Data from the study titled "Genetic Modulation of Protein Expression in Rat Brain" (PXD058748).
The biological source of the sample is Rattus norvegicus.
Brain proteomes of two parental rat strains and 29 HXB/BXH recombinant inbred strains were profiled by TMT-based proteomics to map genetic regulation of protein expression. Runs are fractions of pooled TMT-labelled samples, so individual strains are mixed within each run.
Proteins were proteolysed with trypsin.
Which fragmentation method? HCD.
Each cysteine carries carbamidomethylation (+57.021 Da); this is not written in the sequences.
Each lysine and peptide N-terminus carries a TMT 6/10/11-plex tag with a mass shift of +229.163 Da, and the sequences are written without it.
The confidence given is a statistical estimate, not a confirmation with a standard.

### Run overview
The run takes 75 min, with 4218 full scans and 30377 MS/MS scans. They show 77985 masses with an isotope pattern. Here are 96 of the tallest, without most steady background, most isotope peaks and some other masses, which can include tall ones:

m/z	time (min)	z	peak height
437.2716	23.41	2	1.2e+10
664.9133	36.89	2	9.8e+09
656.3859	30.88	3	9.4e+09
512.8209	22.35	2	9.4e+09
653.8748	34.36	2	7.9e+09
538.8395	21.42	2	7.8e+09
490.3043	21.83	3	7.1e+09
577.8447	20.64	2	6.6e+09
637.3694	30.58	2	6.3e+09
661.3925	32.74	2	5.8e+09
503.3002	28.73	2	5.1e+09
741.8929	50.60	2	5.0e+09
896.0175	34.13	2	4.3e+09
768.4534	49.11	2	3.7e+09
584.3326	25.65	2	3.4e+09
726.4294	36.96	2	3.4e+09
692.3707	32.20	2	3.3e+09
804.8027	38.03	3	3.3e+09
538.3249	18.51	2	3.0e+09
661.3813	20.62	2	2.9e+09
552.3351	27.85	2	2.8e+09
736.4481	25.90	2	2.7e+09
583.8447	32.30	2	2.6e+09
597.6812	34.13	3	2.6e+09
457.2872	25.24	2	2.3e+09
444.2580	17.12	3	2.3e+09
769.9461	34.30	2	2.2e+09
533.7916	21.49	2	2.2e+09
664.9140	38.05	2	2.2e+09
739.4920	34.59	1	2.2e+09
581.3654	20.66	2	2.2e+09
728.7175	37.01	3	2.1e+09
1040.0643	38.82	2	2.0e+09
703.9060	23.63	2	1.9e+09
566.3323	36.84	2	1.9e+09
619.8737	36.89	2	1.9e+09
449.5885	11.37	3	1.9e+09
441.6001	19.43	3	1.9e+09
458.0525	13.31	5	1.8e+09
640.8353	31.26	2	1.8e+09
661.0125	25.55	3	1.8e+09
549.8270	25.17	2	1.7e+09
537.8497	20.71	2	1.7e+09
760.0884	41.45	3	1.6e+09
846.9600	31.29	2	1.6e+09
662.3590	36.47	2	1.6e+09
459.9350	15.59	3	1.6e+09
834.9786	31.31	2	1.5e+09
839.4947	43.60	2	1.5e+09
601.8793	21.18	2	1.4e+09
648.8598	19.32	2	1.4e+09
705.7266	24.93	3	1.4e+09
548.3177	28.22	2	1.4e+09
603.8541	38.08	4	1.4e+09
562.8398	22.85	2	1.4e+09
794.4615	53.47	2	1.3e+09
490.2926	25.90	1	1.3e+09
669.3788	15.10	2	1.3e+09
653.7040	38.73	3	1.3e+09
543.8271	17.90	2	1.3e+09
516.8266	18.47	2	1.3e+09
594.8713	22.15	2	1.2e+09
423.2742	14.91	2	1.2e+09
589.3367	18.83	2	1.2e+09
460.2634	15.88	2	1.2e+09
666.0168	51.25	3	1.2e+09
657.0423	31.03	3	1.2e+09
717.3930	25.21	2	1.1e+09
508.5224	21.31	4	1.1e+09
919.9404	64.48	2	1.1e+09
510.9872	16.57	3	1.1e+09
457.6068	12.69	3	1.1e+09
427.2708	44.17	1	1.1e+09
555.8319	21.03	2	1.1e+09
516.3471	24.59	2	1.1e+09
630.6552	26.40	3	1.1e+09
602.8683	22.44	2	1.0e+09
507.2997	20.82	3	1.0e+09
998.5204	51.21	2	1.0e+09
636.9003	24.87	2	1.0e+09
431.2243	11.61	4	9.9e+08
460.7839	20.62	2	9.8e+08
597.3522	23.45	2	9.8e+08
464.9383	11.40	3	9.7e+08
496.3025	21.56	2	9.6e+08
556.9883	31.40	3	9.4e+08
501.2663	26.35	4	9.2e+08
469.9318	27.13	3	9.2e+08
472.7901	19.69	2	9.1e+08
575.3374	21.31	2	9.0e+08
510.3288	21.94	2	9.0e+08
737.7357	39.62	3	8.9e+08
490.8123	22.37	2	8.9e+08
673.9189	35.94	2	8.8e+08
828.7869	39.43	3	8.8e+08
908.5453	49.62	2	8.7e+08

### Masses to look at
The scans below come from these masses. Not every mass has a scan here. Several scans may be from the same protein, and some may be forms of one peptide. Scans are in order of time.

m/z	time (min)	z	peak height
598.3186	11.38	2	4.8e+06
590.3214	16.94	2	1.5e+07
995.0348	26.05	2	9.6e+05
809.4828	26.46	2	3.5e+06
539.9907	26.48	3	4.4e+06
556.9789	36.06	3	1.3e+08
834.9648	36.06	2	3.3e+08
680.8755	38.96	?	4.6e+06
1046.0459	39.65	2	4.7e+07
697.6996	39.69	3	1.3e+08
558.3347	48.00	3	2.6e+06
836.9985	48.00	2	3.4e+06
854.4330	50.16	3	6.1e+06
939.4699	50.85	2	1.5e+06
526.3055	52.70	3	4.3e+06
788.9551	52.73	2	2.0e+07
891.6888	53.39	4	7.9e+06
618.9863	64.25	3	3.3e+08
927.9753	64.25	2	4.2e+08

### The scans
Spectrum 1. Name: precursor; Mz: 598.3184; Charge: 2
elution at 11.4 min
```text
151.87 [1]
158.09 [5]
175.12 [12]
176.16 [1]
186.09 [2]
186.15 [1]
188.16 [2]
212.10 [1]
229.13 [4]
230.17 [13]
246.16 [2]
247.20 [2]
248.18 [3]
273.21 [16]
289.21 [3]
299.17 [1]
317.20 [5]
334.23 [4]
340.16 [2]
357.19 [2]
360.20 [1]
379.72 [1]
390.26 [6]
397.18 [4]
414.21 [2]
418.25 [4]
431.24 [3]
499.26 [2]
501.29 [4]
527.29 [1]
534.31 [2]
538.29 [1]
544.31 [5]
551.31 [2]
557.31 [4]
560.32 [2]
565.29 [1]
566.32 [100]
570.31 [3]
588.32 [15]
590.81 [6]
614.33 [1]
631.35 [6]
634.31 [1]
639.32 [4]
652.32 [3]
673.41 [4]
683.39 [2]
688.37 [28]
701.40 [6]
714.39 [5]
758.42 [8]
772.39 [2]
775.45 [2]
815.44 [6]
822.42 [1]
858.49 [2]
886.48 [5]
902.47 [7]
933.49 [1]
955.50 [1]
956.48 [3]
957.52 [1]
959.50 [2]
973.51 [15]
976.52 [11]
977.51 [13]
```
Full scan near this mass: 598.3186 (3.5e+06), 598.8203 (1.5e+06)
Annotated peaks: y(1) +R (175.12), y(2) +A (246.16), y(4) +GQ (431.24), y(6) +SI (631.35), b(1) +S (317.20), b(2) +T (418.25), b(3) +M(ox) (565.29), b(4) +S (652.32), b(6) +IG (822.42), y(1)-NH3 (158.09), y(2)-NH3 (229.13), y(3)-NH3 (357.19), y(4)-NH3 (414.21), y(5)-NH3 (527.29), y(6)-NH3 (614.33), y(7)-CH4SO (714.39), y(8)-CH4SO (815.44), b(3)-CH4SO (501.29), b(4)-CH4SO (588.32), b(4)-H2O (634.31), b(5)-CH4SO (701.40), b(6)-CH4SO (758.42), b(7)-CH4SO (886.48), b(8)-CH4SO (957.52), a(1) (289.21), a(2) (390.26), prec-CH4SO++ (566.32), cleaved tag (230.17)
Proposed peptides:
1. STM(ox)SIGQAR 99%
From: Guanine nucleotide-binding protein subunit gamma (Gng3, A6HZV1)

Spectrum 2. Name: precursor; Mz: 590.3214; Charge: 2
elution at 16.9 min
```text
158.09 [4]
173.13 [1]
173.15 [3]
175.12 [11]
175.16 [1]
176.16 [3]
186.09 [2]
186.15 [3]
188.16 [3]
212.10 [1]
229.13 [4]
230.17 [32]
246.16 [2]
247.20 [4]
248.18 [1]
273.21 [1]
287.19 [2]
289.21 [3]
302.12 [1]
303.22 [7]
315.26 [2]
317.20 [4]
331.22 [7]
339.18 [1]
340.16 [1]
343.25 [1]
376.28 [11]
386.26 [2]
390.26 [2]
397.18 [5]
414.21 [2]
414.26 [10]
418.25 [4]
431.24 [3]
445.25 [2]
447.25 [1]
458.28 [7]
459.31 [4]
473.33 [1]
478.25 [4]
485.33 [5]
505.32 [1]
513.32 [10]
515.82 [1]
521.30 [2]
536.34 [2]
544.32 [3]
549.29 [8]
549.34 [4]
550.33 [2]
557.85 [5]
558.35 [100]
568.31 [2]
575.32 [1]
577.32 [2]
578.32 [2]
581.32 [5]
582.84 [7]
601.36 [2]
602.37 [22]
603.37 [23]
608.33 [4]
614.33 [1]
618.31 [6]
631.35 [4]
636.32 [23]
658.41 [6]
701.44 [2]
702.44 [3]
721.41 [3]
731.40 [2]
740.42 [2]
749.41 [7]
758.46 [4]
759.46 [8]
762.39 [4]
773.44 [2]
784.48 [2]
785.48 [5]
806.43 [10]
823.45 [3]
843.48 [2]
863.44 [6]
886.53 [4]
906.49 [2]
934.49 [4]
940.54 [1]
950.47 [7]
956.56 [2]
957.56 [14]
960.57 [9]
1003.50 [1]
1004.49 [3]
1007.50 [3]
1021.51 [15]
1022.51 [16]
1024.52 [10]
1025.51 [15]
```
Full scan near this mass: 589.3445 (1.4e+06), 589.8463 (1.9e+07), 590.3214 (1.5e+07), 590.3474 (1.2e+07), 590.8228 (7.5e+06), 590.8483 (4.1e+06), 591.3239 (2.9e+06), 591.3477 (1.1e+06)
Relative to scan 1, the neutral mass is about 15.99 Da lighter. Shared peaks include scan 1's b(1), b(2), y(1), y(2), y(4) and y(6). Shifted by that mass: scan 1's b(3) to 549.29, b(4) to 636.32, b(6) to 806.43.
Annotated peaks: y(1) +R (175.12), y(2) +A (246.16), y(4) +GQ (431.24), y(5) +I (544.32), y(6) +S (631.35), y(7) +M (762.39), y(8) +T (863.44), b(1) +S (317.20), b(2) +T (418.25), b(3) +M (549.29), b(4) +S (636.32), b(5) +I (749.41), b(6) +G (806.43), b(7) +Q (934.49), y(1)-NH3 (158.09), y(2)-NH3 (229.13), y(4)-NH3 (414.21), y(6)-NH3 (614.33), b(4)-H2O (618.31), b(5)-H2O (731.40), a(1) (289.21), a(2) (390.26), a(3) (521.30), a(4) (608.33), a(5) (721.41), a(7) (906.49), prec-H2O++ (581.32), cleaved tag (230.17)
Proposed peptides:
1. STMSIGQAR 99%
From: Guanine nucleotide-binding protein subunit gamma (Gng3, A6HZV1)

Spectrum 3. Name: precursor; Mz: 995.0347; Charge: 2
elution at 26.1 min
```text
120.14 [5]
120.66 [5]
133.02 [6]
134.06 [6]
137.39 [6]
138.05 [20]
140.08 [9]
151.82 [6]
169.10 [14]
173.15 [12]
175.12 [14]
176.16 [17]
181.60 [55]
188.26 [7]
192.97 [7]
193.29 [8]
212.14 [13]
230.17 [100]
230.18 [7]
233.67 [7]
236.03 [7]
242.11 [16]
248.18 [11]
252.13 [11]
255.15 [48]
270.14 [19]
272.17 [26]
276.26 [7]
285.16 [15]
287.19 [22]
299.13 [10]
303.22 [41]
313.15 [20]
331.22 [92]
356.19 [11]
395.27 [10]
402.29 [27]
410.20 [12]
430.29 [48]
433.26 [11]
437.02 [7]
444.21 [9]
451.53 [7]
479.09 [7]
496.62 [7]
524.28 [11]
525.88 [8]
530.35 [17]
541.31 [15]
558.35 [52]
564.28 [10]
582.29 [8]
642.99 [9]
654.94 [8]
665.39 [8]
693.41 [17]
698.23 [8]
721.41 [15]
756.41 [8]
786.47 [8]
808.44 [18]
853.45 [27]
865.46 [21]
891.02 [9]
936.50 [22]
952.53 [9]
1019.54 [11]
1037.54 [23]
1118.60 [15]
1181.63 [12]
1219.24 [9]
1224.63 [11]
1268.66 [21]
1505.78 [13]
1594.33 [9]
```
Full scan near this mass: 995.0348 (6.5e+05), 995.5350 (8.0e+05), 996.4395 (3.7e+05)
Annotated peaks: y(1) +R (175.12), y(2) +P (272.17), y(5) +PAT (541.31), y(8) +SGA (756.41), y(9) +P (853.45), y(10) +V (952.53), y(13) +GAT (1181.63), y(14) +S (1268.66), b(1) +T (331.22), b(2) +V (430.29), b(3) +Q (558.35), b(4) +Y (721.41), b(5) +S (808.44), b(6) +G (865.46), b(7) +A (936.50), b(8) +T (1037.54), y(2)-NH3 (255.15), y(3)-NH3 (356.19), y(5)-NH3 (524.28), b(8)-H2O (1019.54), b(9)-H2O (1118.60), a(1) (303.22), a(2) (402.29), a(3) (530.35), a(4) (693.41), internal AP (169.10), internal PSG (242.11), internal PAT-H2O (252.13), internal PAT (270.14), internal PSGA (313.15), internal PSGAP (410.20), cleaved tag (230.17)
Proposed peptides:
1. TVQYSGATVPSGAPATPR 99%
From: Armadillo repeat containing, X-linked 2 (Armcx2, A0A8I5ZLU9)

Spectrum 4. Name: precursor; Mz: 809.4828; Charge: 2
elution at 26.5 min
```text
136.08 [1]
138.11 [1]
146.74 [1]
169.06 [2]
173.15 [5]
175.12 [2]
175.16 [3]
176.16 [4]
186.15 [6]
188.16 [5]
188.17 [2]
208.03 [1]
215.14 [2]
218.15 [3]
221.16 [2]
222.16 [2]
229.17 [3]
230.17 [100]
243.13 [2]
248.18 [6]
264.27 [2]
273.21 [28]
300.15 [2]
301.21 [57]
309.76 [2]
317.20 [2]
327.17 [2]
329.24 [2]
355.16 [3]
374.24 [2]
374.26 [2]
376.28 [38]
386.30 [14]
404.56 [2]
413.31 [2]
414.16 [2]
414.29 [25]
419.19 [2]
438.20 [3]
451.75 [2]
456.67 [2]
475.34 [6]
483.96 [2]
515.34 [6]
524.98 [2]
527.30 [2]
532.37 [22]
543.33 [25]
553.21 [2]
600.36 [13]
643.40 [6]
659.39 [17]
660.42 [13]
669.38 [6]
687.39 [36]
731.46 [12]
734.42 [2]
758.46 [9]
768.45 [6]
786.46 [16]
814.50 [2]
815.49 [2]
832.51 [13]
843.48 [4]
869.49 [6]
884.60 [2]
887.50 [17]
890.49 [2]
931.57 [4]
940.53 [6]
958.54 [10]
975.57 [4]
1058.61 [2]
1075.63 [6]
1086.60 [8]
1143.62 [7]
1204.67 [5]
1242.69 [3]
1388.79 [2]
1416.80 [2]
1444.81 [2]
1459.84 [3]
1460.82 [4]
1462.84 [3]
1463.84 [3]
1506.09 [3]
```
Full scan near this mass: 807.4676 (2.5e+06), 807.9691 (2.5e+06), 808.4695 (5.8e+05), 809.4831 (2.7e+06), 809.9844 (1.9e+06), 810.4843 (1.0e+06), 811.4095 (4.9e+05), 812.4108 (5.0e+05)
Annotated peaks: y(1) +K (376.28), y(2) +V (475.34), y(3) +G (532.37), y(4) +Q (660.42), y(5) +A (731.46), y(6) +T (832.51), y(7) +V (931.57), y(9) +GS (1075.63), y(10) +E (1204.67), b(1) +A (301.21), b(2) +I (414.29), b(3) +E (543.33), b(4) +G (600.36), b(5) +S (687.39), b(6) +V (786.46), b(7) +T (887.50), b(8) +A (958.54), b(9) +Q (1086.60), b(10) +G (1143.62), b(11) +V (1242.69), y(4)-NH3 (643.40), y(6)-H2O (814.50), y(6)-NH3 (815.49), y(9)-NH3 (1058.61), b(5)-H2O (669.38), b(6)-H2O (768.45), b(7)-H2O (869.49), b(8)-H2O (940.53), a(1) (273.21), a(2) (386.30), a(3) (515.34), a(5) (659.39), a(6) (758.46), internal IE-CO (215.14), internal IE (243.13), internal IEG (300.15), cleaved tag (230.17)
Proposed peptides:
1. AIEGSVTAQGVK 99%
From: Chloride channel protein 2 (Clcn2, P35525)

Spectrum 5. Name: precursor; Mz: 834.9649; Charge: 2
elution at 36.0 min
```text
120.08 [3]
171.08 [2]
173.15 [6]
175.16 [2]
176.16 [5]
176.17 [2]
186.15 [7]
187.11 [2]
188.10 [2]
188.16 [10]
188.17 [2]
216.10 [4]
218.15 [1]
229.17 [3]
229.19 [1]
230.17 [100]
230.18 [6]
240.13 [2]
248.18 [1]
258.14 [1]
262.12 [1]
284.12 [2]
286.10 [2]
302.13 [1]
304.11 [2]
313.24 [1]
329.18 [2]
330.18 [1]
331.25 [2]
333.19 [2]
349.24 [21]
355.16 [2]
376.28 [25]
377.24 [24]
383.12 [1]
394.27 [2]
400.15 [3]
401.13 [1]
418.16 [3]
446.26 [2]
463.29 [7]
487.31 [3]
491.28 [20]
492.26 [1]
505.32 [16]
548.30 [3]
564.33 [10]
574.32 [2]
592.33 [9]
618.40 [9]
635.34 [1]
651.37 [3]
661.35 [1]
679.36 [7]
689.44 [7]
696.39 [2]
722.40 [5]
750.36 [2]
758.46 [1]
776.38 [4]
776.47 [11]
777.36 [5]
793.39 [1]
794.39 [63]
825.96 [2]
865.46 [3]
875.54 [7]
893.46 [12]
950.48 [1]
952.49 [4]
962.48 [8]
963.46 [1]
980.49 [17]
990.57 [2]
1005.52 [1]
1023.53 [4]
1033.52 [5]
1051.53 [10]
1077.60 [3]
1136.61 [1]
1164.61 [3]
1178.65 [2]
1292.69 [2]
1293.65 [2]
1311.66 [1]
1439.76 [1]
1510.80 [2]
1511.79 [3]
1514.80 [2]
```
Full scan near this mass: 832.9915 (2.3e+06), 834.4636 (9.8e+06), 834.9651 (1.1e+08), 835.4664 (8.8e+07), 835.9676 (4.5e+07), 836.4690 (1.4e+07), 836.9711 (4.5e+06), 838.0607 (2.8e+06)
Annotated peaks: y(1) +K (376.28), y(2) +E (505.32), y(3) +I (618.40), y(4) +A (689.44), y(5) +S (776.47), y(6) +V (875.54), y(7) +D (990.57), y(8) +S (1077.60), y(9) +T (1178.65), y(10) +N (1292.69), b(1) +F (377.24), b(2) +N (491.28), b(3) +T (592.33), b(4) +S (679.36), b(5) +D (794.39), b(6) +V (893.46), b(7) +S (980.49), b(8) +A (1051.53), b(9) +I (1164.61), b(10) +E (1293.65), y(2)-H2O (487.31), y(5)-H2O (758.46), b(3)-H2O (574.32), b(4)-H2O (661.35), b(5)-H2O (776.38), b(5)-NH3 (777.36), b(7)-H2O (962.48), b(7)-NH3 (963.46), b(8)-H2O (1033.52), a(1) (349.24), a(2) (463.29), a(3) (564.33), a(4) (651.37), a(6) (865.46), a(7) (952.49), a(8) (1023.53), a(9) (1136.61), prec-H2O++ (825.96), internal VS (187.11), internal NT-CO (188.10), internal NT (216.10), internal VSA-H2O (240.13), internal VSA (258.14), internal SDV-H2O (284.12), internal TSD-H2O (286.10), internal SDV (302.13), internal TSD (304.11), internal NTSD (418.16), imm. F (120.08), cleaved tag (230.17)
Proposed peptides:
1. FNTSDVSAIEK 99%
From: Hexokinase-1 (Hk1, P05708)

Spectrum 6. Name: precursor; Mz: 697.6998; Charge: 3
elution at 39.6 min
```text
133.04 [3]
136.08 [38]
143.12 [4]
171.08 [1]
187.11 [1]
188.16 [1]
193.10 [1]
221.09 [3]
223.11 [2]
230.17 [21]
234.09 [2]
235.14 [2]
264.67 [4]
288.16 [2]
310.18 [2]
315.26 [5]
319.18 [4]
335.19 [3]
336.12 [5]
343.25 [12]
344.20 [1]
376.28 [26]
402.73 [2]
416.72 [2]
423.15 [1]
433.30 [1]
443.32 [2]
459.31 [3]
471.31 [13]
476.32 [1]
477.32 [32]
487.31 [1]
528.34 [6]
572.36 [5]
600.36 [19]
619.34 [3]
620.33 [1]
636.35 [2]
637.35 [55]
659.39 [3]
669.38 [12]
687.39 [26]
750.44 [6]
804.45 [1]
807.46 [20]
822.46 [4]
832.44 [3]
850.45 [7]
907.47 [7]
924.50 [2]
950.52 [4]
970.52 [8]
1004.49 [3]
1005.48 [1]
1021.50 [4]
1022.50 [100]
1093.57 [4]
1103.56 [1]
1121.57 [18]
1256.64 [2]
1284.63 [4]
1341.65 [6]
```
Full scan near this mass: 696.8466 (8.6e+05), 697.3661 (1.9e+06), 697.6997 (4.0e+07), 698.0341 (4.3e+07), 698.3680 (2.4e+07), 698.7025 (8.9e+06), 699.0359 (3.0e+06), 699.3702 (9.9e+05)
Annotated peaks: y(1) +K (376.28), y(2) +T (477.32), y(3) +C (637.35), y(3)++ (319.18), y(4) +I (750.44), y(5) +G (807.46), y(6) +Y (970.52), b(1) +I (343.25), b(2) +Q (471.31), b(3) +E (600.36), b(4) +S (687.39), b(5) +Y (850.45), b(6) +G (907.47), b(7) +D (1022.50), b(8) +V (1121.57), b(9) +Y (1284.63), b(10) +G (1341.65), y(2)-H2O (459.31), y(3)-H2O (619.34), y(3)-NH3 (620.33), y(3)-H2O++ (310.18), b(4)-H2O (669.38), b(5)-H2O (832.44), b(7)-H2O (1004.49), b(7)-NH3 (1005.48), b(8)-H2O (1103.56), a(1) (315.26), a(2) (443.32), a(3) (572.36), a(4) (659.39), a(5) (822.46), a(8) (1093.57), a(9) (1256.64), internal YG-CO (193.10), internal YG (221.09), internal YGD (336.12), internal SYGD (423.15), imm. C(cam) (133.04), imm. Y (136.08), cleaved tag (230.17)
Proposed peptides:
1. IQESYGDVYGICTK 99%
From: Plasma membrane calcium-transporting ATPase 1 (Atp2b1, P11505)

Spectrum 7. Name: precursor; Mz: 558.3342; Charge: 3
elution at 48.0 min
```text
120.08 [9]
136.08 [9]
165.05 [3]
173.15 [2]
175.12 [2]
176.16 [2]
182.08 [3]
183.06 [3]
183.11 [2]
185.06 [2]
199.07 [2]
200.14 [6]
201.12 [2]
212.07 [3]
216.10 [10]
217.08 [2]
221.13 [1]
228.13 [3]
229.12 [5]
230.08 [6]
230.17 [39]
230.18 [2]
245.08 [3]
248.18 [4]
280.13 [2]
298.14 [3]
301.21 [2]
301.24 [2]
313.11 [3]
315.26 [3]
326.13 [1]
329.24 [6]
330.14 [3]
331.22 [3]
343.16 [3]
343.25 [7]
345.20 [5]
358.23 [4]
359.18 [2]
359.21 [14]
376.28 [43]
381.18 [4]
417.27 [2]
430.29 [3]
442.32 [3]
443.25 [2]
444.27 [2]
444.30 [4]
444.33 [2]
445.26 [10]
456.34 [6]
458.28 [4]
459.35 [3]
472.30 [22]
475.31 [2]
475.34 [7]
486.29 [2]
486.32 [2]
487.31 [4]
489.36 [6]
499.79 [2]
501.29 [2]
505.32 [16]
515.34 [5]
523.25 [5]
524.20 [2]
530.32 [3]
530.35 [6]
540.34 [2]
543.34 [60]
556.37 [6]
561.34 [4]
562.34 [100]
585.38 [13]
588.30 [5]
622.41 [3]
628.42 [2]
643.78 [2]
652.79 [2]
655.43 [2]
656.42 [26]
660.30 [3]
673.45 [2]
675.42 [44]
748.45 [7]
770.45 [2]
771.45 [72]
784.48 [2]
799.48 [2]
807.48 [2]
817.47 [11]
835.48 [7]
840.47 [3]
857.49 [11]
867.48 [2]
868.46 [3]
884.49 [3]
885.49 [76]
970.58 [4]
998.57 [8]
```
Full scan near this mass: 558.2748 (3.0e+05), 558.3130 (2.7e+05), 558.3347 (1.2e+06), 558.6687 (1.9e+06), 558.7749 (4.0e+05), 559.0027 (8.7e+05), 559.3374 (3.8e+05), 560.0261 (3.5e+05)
Annotated peaks: y(1) +K (376.28), y(2) +E (505.32), y(3) +G (562.34), y(4) +I (675.42), b(1) +E (359.21), b(2) +L (472.30), b(3) +A (543.34), b(4) +I (656.42), b(5) +D (771.45), b(6) +N (885.49), b(7) +I (998.57), y(2)-H2O (487.31), b(6)-H2O (867.48), b(6)-NH3 (868.46), a(1) (331.22), a(2) (444.30), a(3) (515.34), a(4) (628.42), a(6) (857.49), a(7) (970.58), internal NI-CO (200.14), internal ID-CO (201.12), internal NI (228.13), internal ID (229.12), internal DN (230.08), internal IDN (343.16), cleaved tag (230.17)
Proposed peptides:
1. ELAIDNIIGEK 99%
From: GRAM domain containing 1B (Gramd1b, A0ABK0LIC7)

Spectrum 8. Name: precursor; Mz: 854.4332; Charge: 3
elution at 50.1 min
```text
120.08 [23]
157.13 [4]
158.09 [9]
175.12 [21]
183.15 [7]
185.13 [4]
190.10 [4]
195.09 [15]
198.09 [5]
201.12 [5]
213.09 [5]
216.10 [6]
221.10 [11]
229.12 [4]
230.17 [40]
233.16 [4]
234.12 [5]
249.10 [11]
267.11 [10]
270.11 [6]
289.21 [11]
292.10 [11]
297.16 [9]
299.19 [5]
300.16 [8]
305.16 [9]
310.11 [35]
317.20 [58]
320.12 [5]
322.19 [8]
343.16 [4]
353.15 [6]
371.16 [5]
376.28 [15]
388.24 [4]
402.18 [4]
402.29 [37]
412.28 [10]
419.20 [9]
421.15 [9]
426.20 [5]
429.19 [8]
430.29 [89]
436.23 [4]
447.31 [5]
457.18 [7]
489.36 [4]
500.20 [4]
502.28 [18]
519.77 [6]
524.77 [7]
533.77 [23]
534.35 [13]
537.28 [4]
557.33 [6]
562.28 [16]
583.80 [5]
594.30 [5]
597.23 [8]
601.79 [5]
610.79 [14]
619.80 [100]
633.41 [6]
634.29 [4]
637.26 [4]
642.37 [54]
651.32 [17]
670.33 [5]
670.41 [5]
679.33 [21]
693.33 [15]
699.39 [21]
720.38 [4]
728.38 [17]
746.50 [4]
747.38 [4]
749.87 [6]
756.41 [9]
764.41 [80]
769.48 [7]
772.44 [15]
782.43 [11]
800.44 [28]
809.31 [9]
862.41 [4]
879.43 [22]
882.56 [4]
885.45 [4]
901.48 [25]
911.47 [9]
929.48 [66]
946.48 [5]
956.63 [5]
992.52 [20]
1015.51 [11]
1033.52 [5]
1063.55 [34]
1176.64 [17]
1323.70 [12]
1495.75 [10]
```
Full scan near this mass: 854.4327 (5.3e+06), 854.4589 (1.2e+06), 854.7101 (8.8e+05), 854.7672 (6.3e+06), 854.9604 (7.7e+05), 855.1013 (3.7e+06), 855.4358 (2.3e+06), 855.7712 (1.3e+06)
Annotated peaks: y(1) +R (175.12), y(2) +F (322.19), y(3) +N (436.23), y(4) +T (537.28), y(5) +G (594.30), y(6) +G (651.32), y(7) +L (764.41), y(8) +D (879.43), y(9) +L (992.52), y(10) +A (1063.55), y(11) +L (1176.64), y(12) +F (1323.70), y(14) +GD (1495.75), b(1) +S (317.20), b(2) +I (430.29), b(4) +PD (642.37), b(5) +G (699.39), b(6) +T (800.44), b(7) +E (929.48), b(8)++ +H (533.77), b(9)++ +G (562.28), b(10)++ +D (619.80), b(11)++ +F (693.33), b(12)++ +L (749.87), y(1)-NH3 (158.09), y(2)-NH3 (305.16), y(3)-NH3 (419.20), y(6)-NH3 (634.29), y(7)-NH3 (747.38), y(8)-NH3 (862.41), b(2)-H2O (412.28), b(6)-H2O (782.43), b(7)-H2O (911.47), b(8)-H2O++ (524.77), b(10)-H2O++ (610.79), a(1) (289.21), a(2) (402.29), a(6) (772.44), a(7) (901.48), internal LA-CO (157.13), internal LA (185.13), internal HG (195.09), internal TN-H2O (198.09), internal LD-CO (201.12), internal PD (213.09), internal TN (216.10), internal LD (229.12), internal EH-H2O (249.10), internal EH (267.11), internal PDG (270.11), internal ALD (300.16), internal HGD (310.11), internal GDF (320.12), internal DLGG (343.16), internal PDGT (371.16), internal HGDF (457.18), internal PDGTE (500.20), internal PDGTEH (637.26), imm. F (120.08), cleaved tag (230.17)
Proposed peptides:
1. SIPDGTEHGDFLALDLGGTNFR 99%
From: Hexokinase-1 (Hk1, P05708)

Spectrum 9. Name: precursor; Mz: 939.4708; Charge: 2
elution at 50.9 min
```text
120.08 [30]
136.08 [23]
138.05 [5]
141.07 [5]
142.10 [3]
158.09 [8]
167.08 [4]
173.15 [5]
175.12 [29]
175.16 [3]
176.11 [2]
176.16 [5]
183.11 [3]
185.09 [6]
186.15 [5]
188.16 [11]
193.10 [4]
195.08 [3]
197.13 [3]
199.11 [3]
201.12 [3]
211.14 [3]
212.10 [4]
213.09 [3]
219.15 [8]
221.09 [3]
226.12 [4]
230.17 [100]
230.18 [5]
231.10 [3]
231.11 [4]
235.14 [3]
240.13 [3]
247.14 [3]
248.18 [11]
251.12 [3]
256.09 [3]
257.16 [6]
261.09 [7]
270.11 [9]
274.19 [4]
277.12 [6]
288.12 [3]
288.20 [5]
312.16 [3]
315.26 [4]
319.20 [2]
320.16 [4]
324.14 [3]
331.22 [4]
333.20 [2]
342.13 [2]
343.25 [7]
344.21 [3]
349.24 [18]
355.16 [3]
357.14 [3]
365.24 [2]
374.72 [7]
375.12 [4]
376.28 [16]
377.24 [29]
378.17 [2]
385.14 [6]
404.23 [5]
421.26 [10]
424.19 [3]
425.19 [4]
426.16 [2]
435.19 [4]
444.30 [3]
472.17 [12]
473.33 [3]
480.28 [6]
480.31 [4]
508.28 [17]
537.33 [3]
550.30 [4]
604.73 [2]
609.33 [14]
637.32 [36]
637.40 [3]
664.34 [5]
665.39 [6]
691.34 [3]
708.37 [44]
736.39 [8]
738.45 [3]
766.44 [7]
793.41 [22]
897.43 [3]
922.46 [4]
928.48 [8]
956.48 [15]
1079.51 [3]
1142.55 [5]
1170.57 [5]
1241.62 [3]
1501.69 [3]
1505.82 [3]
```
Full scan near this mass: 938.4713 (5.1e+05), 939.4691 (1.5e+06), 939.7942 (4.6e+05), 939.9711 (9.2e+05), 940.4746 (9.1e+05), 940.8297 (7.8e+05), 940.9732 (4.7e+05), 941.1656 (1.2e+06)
Annotated peaks: y(1) +R (175.12), y(2) +V (274.19), y(3) +F (421.26), y(4) +E (550.30), y(6) +GT (708.37), y(8) +VD (922.46), y(10) +GY (1142.55), y(11) +V (1241.62), y(13) +ME (1501.69), b(1) +F (377.24), b(2) +M (508.28), b(3) +E (637.32), b(4) +V (736.39), b(5) +G (793.41), b(6) +Y (956.48), b(8) +VD (1170.57), y(1)-NH3 (158.09), y(2)-NH3 (257.16), y(3)-NH3 (404.23), y(6)-NH3 (691.34), a(1) (349.24), a(2) (480.28), a(3) (609.33), a(6) (928.48), internal GY-CO (193.10), internal TE-H2O (213.09), internal FV-CO (219.15), internal GY (221.09), internal TE (231.10), internal FV (247.14), internal ME (261.09), internal GTE-H2O (270.11), internal EF (277.12), internal GTE (288.12), internal VGY (320.16), internal YVD (378.17), internal GYVD (435.19), imm. F (120.08), imm. Y (136.08), cleaved tag (230.17)
Proposed peptides:
1. FMEVGYVDGTEFVR 99%
From: RT1 class I, locus CE16 (RT1-CE16, A0ABK0L6U0)

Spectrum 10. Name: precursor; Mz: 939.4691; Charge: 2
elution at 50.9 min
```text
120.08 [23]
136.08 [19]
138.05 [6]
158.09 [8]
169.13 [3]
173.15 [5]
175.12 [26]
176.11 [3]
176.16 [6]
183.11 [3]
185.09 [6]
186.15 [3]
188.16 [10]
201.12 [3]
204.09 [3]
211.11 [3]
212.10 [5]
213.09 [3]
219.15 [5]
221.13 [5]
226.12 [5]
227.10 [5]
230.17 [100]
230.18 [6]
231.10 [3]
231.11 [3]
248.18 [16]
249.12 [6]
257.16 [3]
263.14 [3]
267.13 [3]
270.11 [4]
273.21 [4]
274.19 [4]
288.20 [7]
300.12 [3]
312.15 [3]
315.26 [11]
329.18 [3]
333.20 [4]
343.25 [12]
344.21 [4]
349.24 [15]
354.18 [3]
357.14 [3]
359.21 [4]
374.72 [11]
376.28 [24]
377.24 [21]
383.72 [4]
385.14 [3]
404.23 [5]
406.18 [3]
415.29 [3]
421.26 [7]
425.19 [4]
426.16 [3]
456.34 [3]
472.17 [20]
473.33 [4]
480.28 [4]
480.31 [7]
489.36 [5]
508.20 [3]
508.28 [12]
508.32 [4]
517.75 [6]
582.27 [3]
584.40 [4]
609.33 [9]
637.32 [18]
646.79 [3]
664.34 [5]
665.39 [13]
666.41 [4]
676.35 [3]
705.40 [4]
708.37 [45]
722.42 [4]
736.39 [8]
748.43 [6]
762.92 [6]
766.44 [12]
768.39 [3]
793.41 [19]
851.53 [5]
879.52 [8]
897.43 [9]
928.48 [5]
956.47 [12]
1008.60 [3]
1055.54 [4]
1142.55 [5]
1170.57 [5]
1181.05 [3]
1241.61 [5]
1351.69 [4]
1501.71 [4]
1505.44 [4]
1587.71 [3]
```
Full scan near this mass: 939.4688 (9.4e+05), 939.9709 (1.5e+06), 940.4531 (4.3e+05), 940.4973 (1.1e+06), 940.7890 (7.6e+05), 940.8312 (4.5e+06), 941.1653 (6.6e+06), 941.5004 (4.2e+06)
The same precursor as scan 9 and at about the same time. Shared peaks include scan 9's b(8), y(1), y(2), y(3), y(6), y(10), y(11) and y(13).
Annotated peaks: y(1) +R (175.12), y(2) +V (274.19), y(3) +F (421.26), y(6) +GTE (708.37), y(10) (1142.55), y(11) +V (1241.61), y(13) +ME (1501.71), b(1) +F (377.24), b(2) +M (508.28), b(3) +E (637.32), b(4) +V (736.39), b(5) +G (793.41), b(6) +Y (956.47), b(7) +V (1055.54), b(8) +D (1170.57), y(1)-NH3 (158.09), y(2)-NH3 (257.16), y(3)-NH3 (404.23), a(1) (349.24), a(2) (480.28), a(3) (609.33), a(6) (928.48), imm. F (120.08), imm. Y (136.08), cleaved tag (230.17)
Proposed peptides:
1. FMEVGYVDGTEFVR 99%
From: RT1 class I, locus CE16 (RT1-CE16, A0ABK0L6U0)

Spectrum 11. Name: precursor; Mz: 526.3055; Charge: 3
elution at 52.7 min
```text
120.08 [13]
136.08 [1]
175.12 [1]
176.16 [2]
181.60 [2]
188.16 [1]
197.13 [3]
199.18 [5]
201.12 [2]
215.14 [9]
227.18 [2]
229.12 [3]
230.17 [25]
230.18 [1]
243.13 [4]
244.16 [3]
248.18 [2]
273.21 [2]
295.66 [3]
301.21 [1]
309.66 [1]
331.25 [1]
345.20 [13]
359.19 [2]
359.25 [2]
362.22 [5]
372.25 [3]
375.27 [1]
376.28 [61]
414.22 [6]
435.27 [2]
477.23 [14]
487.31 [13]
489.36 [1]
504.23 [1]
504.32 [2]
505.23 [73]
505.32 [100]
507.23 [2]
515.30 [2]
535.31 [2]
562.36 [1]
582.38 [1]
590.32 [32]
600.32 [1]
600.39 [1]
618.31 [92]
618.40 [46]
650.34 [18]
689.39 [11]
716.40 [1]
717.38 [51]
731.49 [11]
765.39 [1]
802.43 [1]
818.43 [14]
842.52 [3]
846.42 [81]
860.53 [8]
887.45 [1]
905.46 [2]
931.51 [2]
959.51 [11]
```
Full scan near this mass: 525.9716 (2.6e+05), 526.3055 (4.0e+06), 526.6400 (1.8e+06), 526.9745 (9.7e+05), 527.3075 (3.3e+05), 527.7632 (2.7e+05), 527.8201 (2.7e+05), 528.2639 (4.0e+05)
Annotated peaks: y(1) +K (376.28), y(2) +E (505.32), y(3) +L (618.40), y(4) +L (731.49), y(5) +E (860.53), b(1) +D (345.20), b(2) +C (505.23), b(3) +L (618.31), b(4) +V (717.38), b(5) +E (846.42), b(6) +L (959.51), y(1)-NH3 (359.25), y(2)-H2O (487.31), y(2)-H2O++ (244.16), y(3)-H2O (600.39), y(5)-H2O (842.52), a(2) (477.23), a(3) (590.32), a(4) (689.39), a(5) (818.43), a(6) (931.51), internal LL-CO (199.18), internal VE-CO (201.12), internal EL-CO (215.14), internal LL (227.18), internal VE (229.12), internal EL (243.13), cleaved tag (230.17)
Proposed peptides:
1. DCLVELLEK 99%
From: Queuosine 5'-phosphate N-glycosylase/hydrolase (Qng1, A6KAK3)

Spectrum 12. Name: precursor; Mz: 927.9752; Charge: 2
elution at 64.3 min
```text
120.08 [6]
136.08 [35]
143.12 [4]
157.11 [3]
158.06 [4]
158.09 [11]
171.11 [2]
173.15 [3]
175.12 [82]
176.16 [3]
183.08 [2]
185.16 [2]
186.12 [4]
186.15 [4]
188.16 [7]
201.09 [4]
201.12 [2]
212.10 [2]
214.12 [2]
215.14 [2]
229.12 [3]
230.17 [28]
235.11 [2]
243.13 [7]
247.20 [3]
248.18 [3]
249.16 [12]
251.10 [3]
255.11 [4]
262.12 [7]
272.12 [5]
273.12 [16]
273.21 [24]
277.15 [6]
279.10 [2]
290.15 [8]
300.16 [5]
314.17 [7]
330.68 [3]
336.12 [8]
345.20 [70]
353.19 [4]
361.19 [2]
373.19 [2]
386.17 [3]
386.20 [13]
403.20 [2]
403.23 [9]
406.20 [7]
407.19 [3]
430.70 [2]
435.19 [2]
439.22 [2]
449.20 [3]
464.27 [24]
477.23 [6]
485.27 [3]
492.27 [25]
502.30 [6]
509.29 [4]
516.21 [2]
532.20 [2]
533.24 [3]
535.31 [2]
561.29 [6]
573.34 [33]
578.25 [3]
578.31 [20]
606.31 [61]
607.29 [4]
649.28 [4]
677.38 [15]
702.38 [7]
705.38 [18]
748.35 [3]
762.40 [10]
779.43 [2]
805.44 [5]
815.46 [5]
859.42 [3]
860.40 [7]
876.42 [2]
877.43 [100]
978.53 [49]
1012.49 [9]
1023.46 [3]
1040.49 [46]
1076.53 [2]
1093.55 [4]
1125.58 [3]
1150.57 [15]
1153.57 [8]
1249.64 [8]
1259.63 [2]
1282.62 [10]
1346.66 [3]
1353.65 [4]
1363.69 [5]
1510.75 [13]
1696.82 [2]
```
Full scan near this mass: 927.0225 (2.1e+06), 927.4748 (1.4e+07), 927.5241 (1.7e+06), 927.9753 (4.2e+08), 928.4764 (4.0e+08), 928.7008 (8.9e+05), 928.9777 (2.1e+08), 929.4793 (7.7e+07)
Annotated peaks: y(1) +R (175.12), y(2) +D (290.15), y(3) +L (403.23), y(4) +V (502.30), y(5) +A (573.34), y(6) +E (702.38), y(7) +I (815.46), y(8) +Y (978.53), y(9) +D (1093.55), y(10) +G (1150.57), y(11) +V (1249.64), y(12) +N (1363.69), y(13) +F (1510.75), b(1) +D (345.20), b(2) +F (492.27), b(3) +N (606.31), b(4) +V (705.38), b(5) +G (762.40), b(6) +D (877.43), b(7) +Y (1040.49), b(8) +I (1153.57), b(9) +E (1282.62), b(10) +A (1353.65), y(1)-H2O (157.11), y(1)-NH3 (158.09), y(2)-NH3 (273.12), y(3)-NH3 (386.20), y(4)-NH3 (485.27), y(9)-NH3 (1076.53), y(12)-NH3 (1346.66), b(6)-H2O (859.42), b(6)-NH3 (860.40), b(7)-NH3 (1023.46), a(2) (464.27), a(3) (578.31), a(4) (677.38), a(7) (1012.49), a(8) (1125.58), internal AV-CO (143.12), internal AV (171.11), internal EA-H2O (183.08), internal NV-CO (186.12), internal EA (201.09), internal LD-CO (201.12), internal NV (214.12), internal IE-CO (215.14), internal LD (229.12), internal IE (243.13), internal YI-CO (249.16), internal DY-CO (251.10), internal FN (262.12), internal VGD (272.12), internal YI (277.15), internal DY (279.10), internal EAV (300.16), internal IEA (314.17), internal GDY (336.12), internal FNV (361.19), internal NVGD (386.17), internal YIE (406.20), internal VGDY (435.19), internal GDYI (449.20), internal YIEA (477.23), imm. F (120.08), imm. Y (136.08), cleaved tag (230.17)
Proposed peptides:
1. DFNVGDYIEAVLDR 99%
From: Glycogen phosphorylase, brain form (Pygb, P53534)

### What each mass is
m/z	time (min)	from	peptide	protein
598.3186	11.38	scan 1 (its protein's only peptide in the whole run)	STM(ox)SIGQAR	Gng3 (rests on one peptide)
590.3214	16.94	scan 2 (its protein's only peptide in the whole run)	STMSIGQAR	Gng3 (rests on one peptide)
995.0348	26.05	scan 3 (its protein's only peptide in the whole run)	TVQYSGATVPSGAPATPR	Armcx2 (rests on one peptide)
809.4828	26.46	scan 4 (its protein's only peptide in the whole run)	AIEGSVTAQGVK	Clcn2 (rests on one peptide)
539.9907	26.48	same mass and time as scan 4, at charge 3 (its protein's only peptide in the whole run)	AIEGSVTAQGVK	Clcn2 (rests on one peptide)
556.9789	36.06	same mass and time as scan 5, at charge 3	FNTSDVSAIEK	Hk1
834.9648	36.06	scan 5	FNTSDVSAIEK	Hk1
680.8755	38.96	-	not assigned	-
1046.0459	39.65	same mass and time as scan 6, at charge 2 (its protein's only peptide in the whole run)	IQESYGDVYGICTK	Atp2b1 (rests on one peptide)
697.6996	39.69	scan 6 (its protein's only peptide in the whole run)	IQESYGDVYGICTK	Atp2b1 (rests on one peptide)
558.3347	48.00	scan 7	ELAIDNIIGEK	Gramd1b
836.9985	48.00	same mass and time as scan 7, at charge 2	ELAIDNIIGEK	Gramd1b
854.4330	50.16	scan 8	SIPDGTEHGDFLALDLGGTNFR	Hk1
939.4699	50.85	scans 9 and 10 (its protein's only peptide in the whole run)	FMEVGYVDGTEFVR	RT1-CE16 (rests on one peptide)
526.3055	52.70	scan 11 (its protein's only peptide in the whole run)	DCLVELLEK	Qng1 (rests on one peptide)
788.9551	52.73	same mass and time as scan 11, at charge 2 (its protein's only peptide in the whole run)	DCLVELLEK	Qng1 (rests on one peptide)
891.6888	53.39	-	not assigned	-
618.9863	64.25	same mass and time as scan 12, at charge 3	DFNVGDYIEAVLDR	Pygb
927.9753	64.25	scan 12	DFNVGDYIEAVLDR	Pygb

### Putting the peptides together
- Scans 5 and 8: 2 peptides of Hexokinase-1 (Hk1, P05708). These scans cover residues 334-344 and 518-539 of its 918 residues.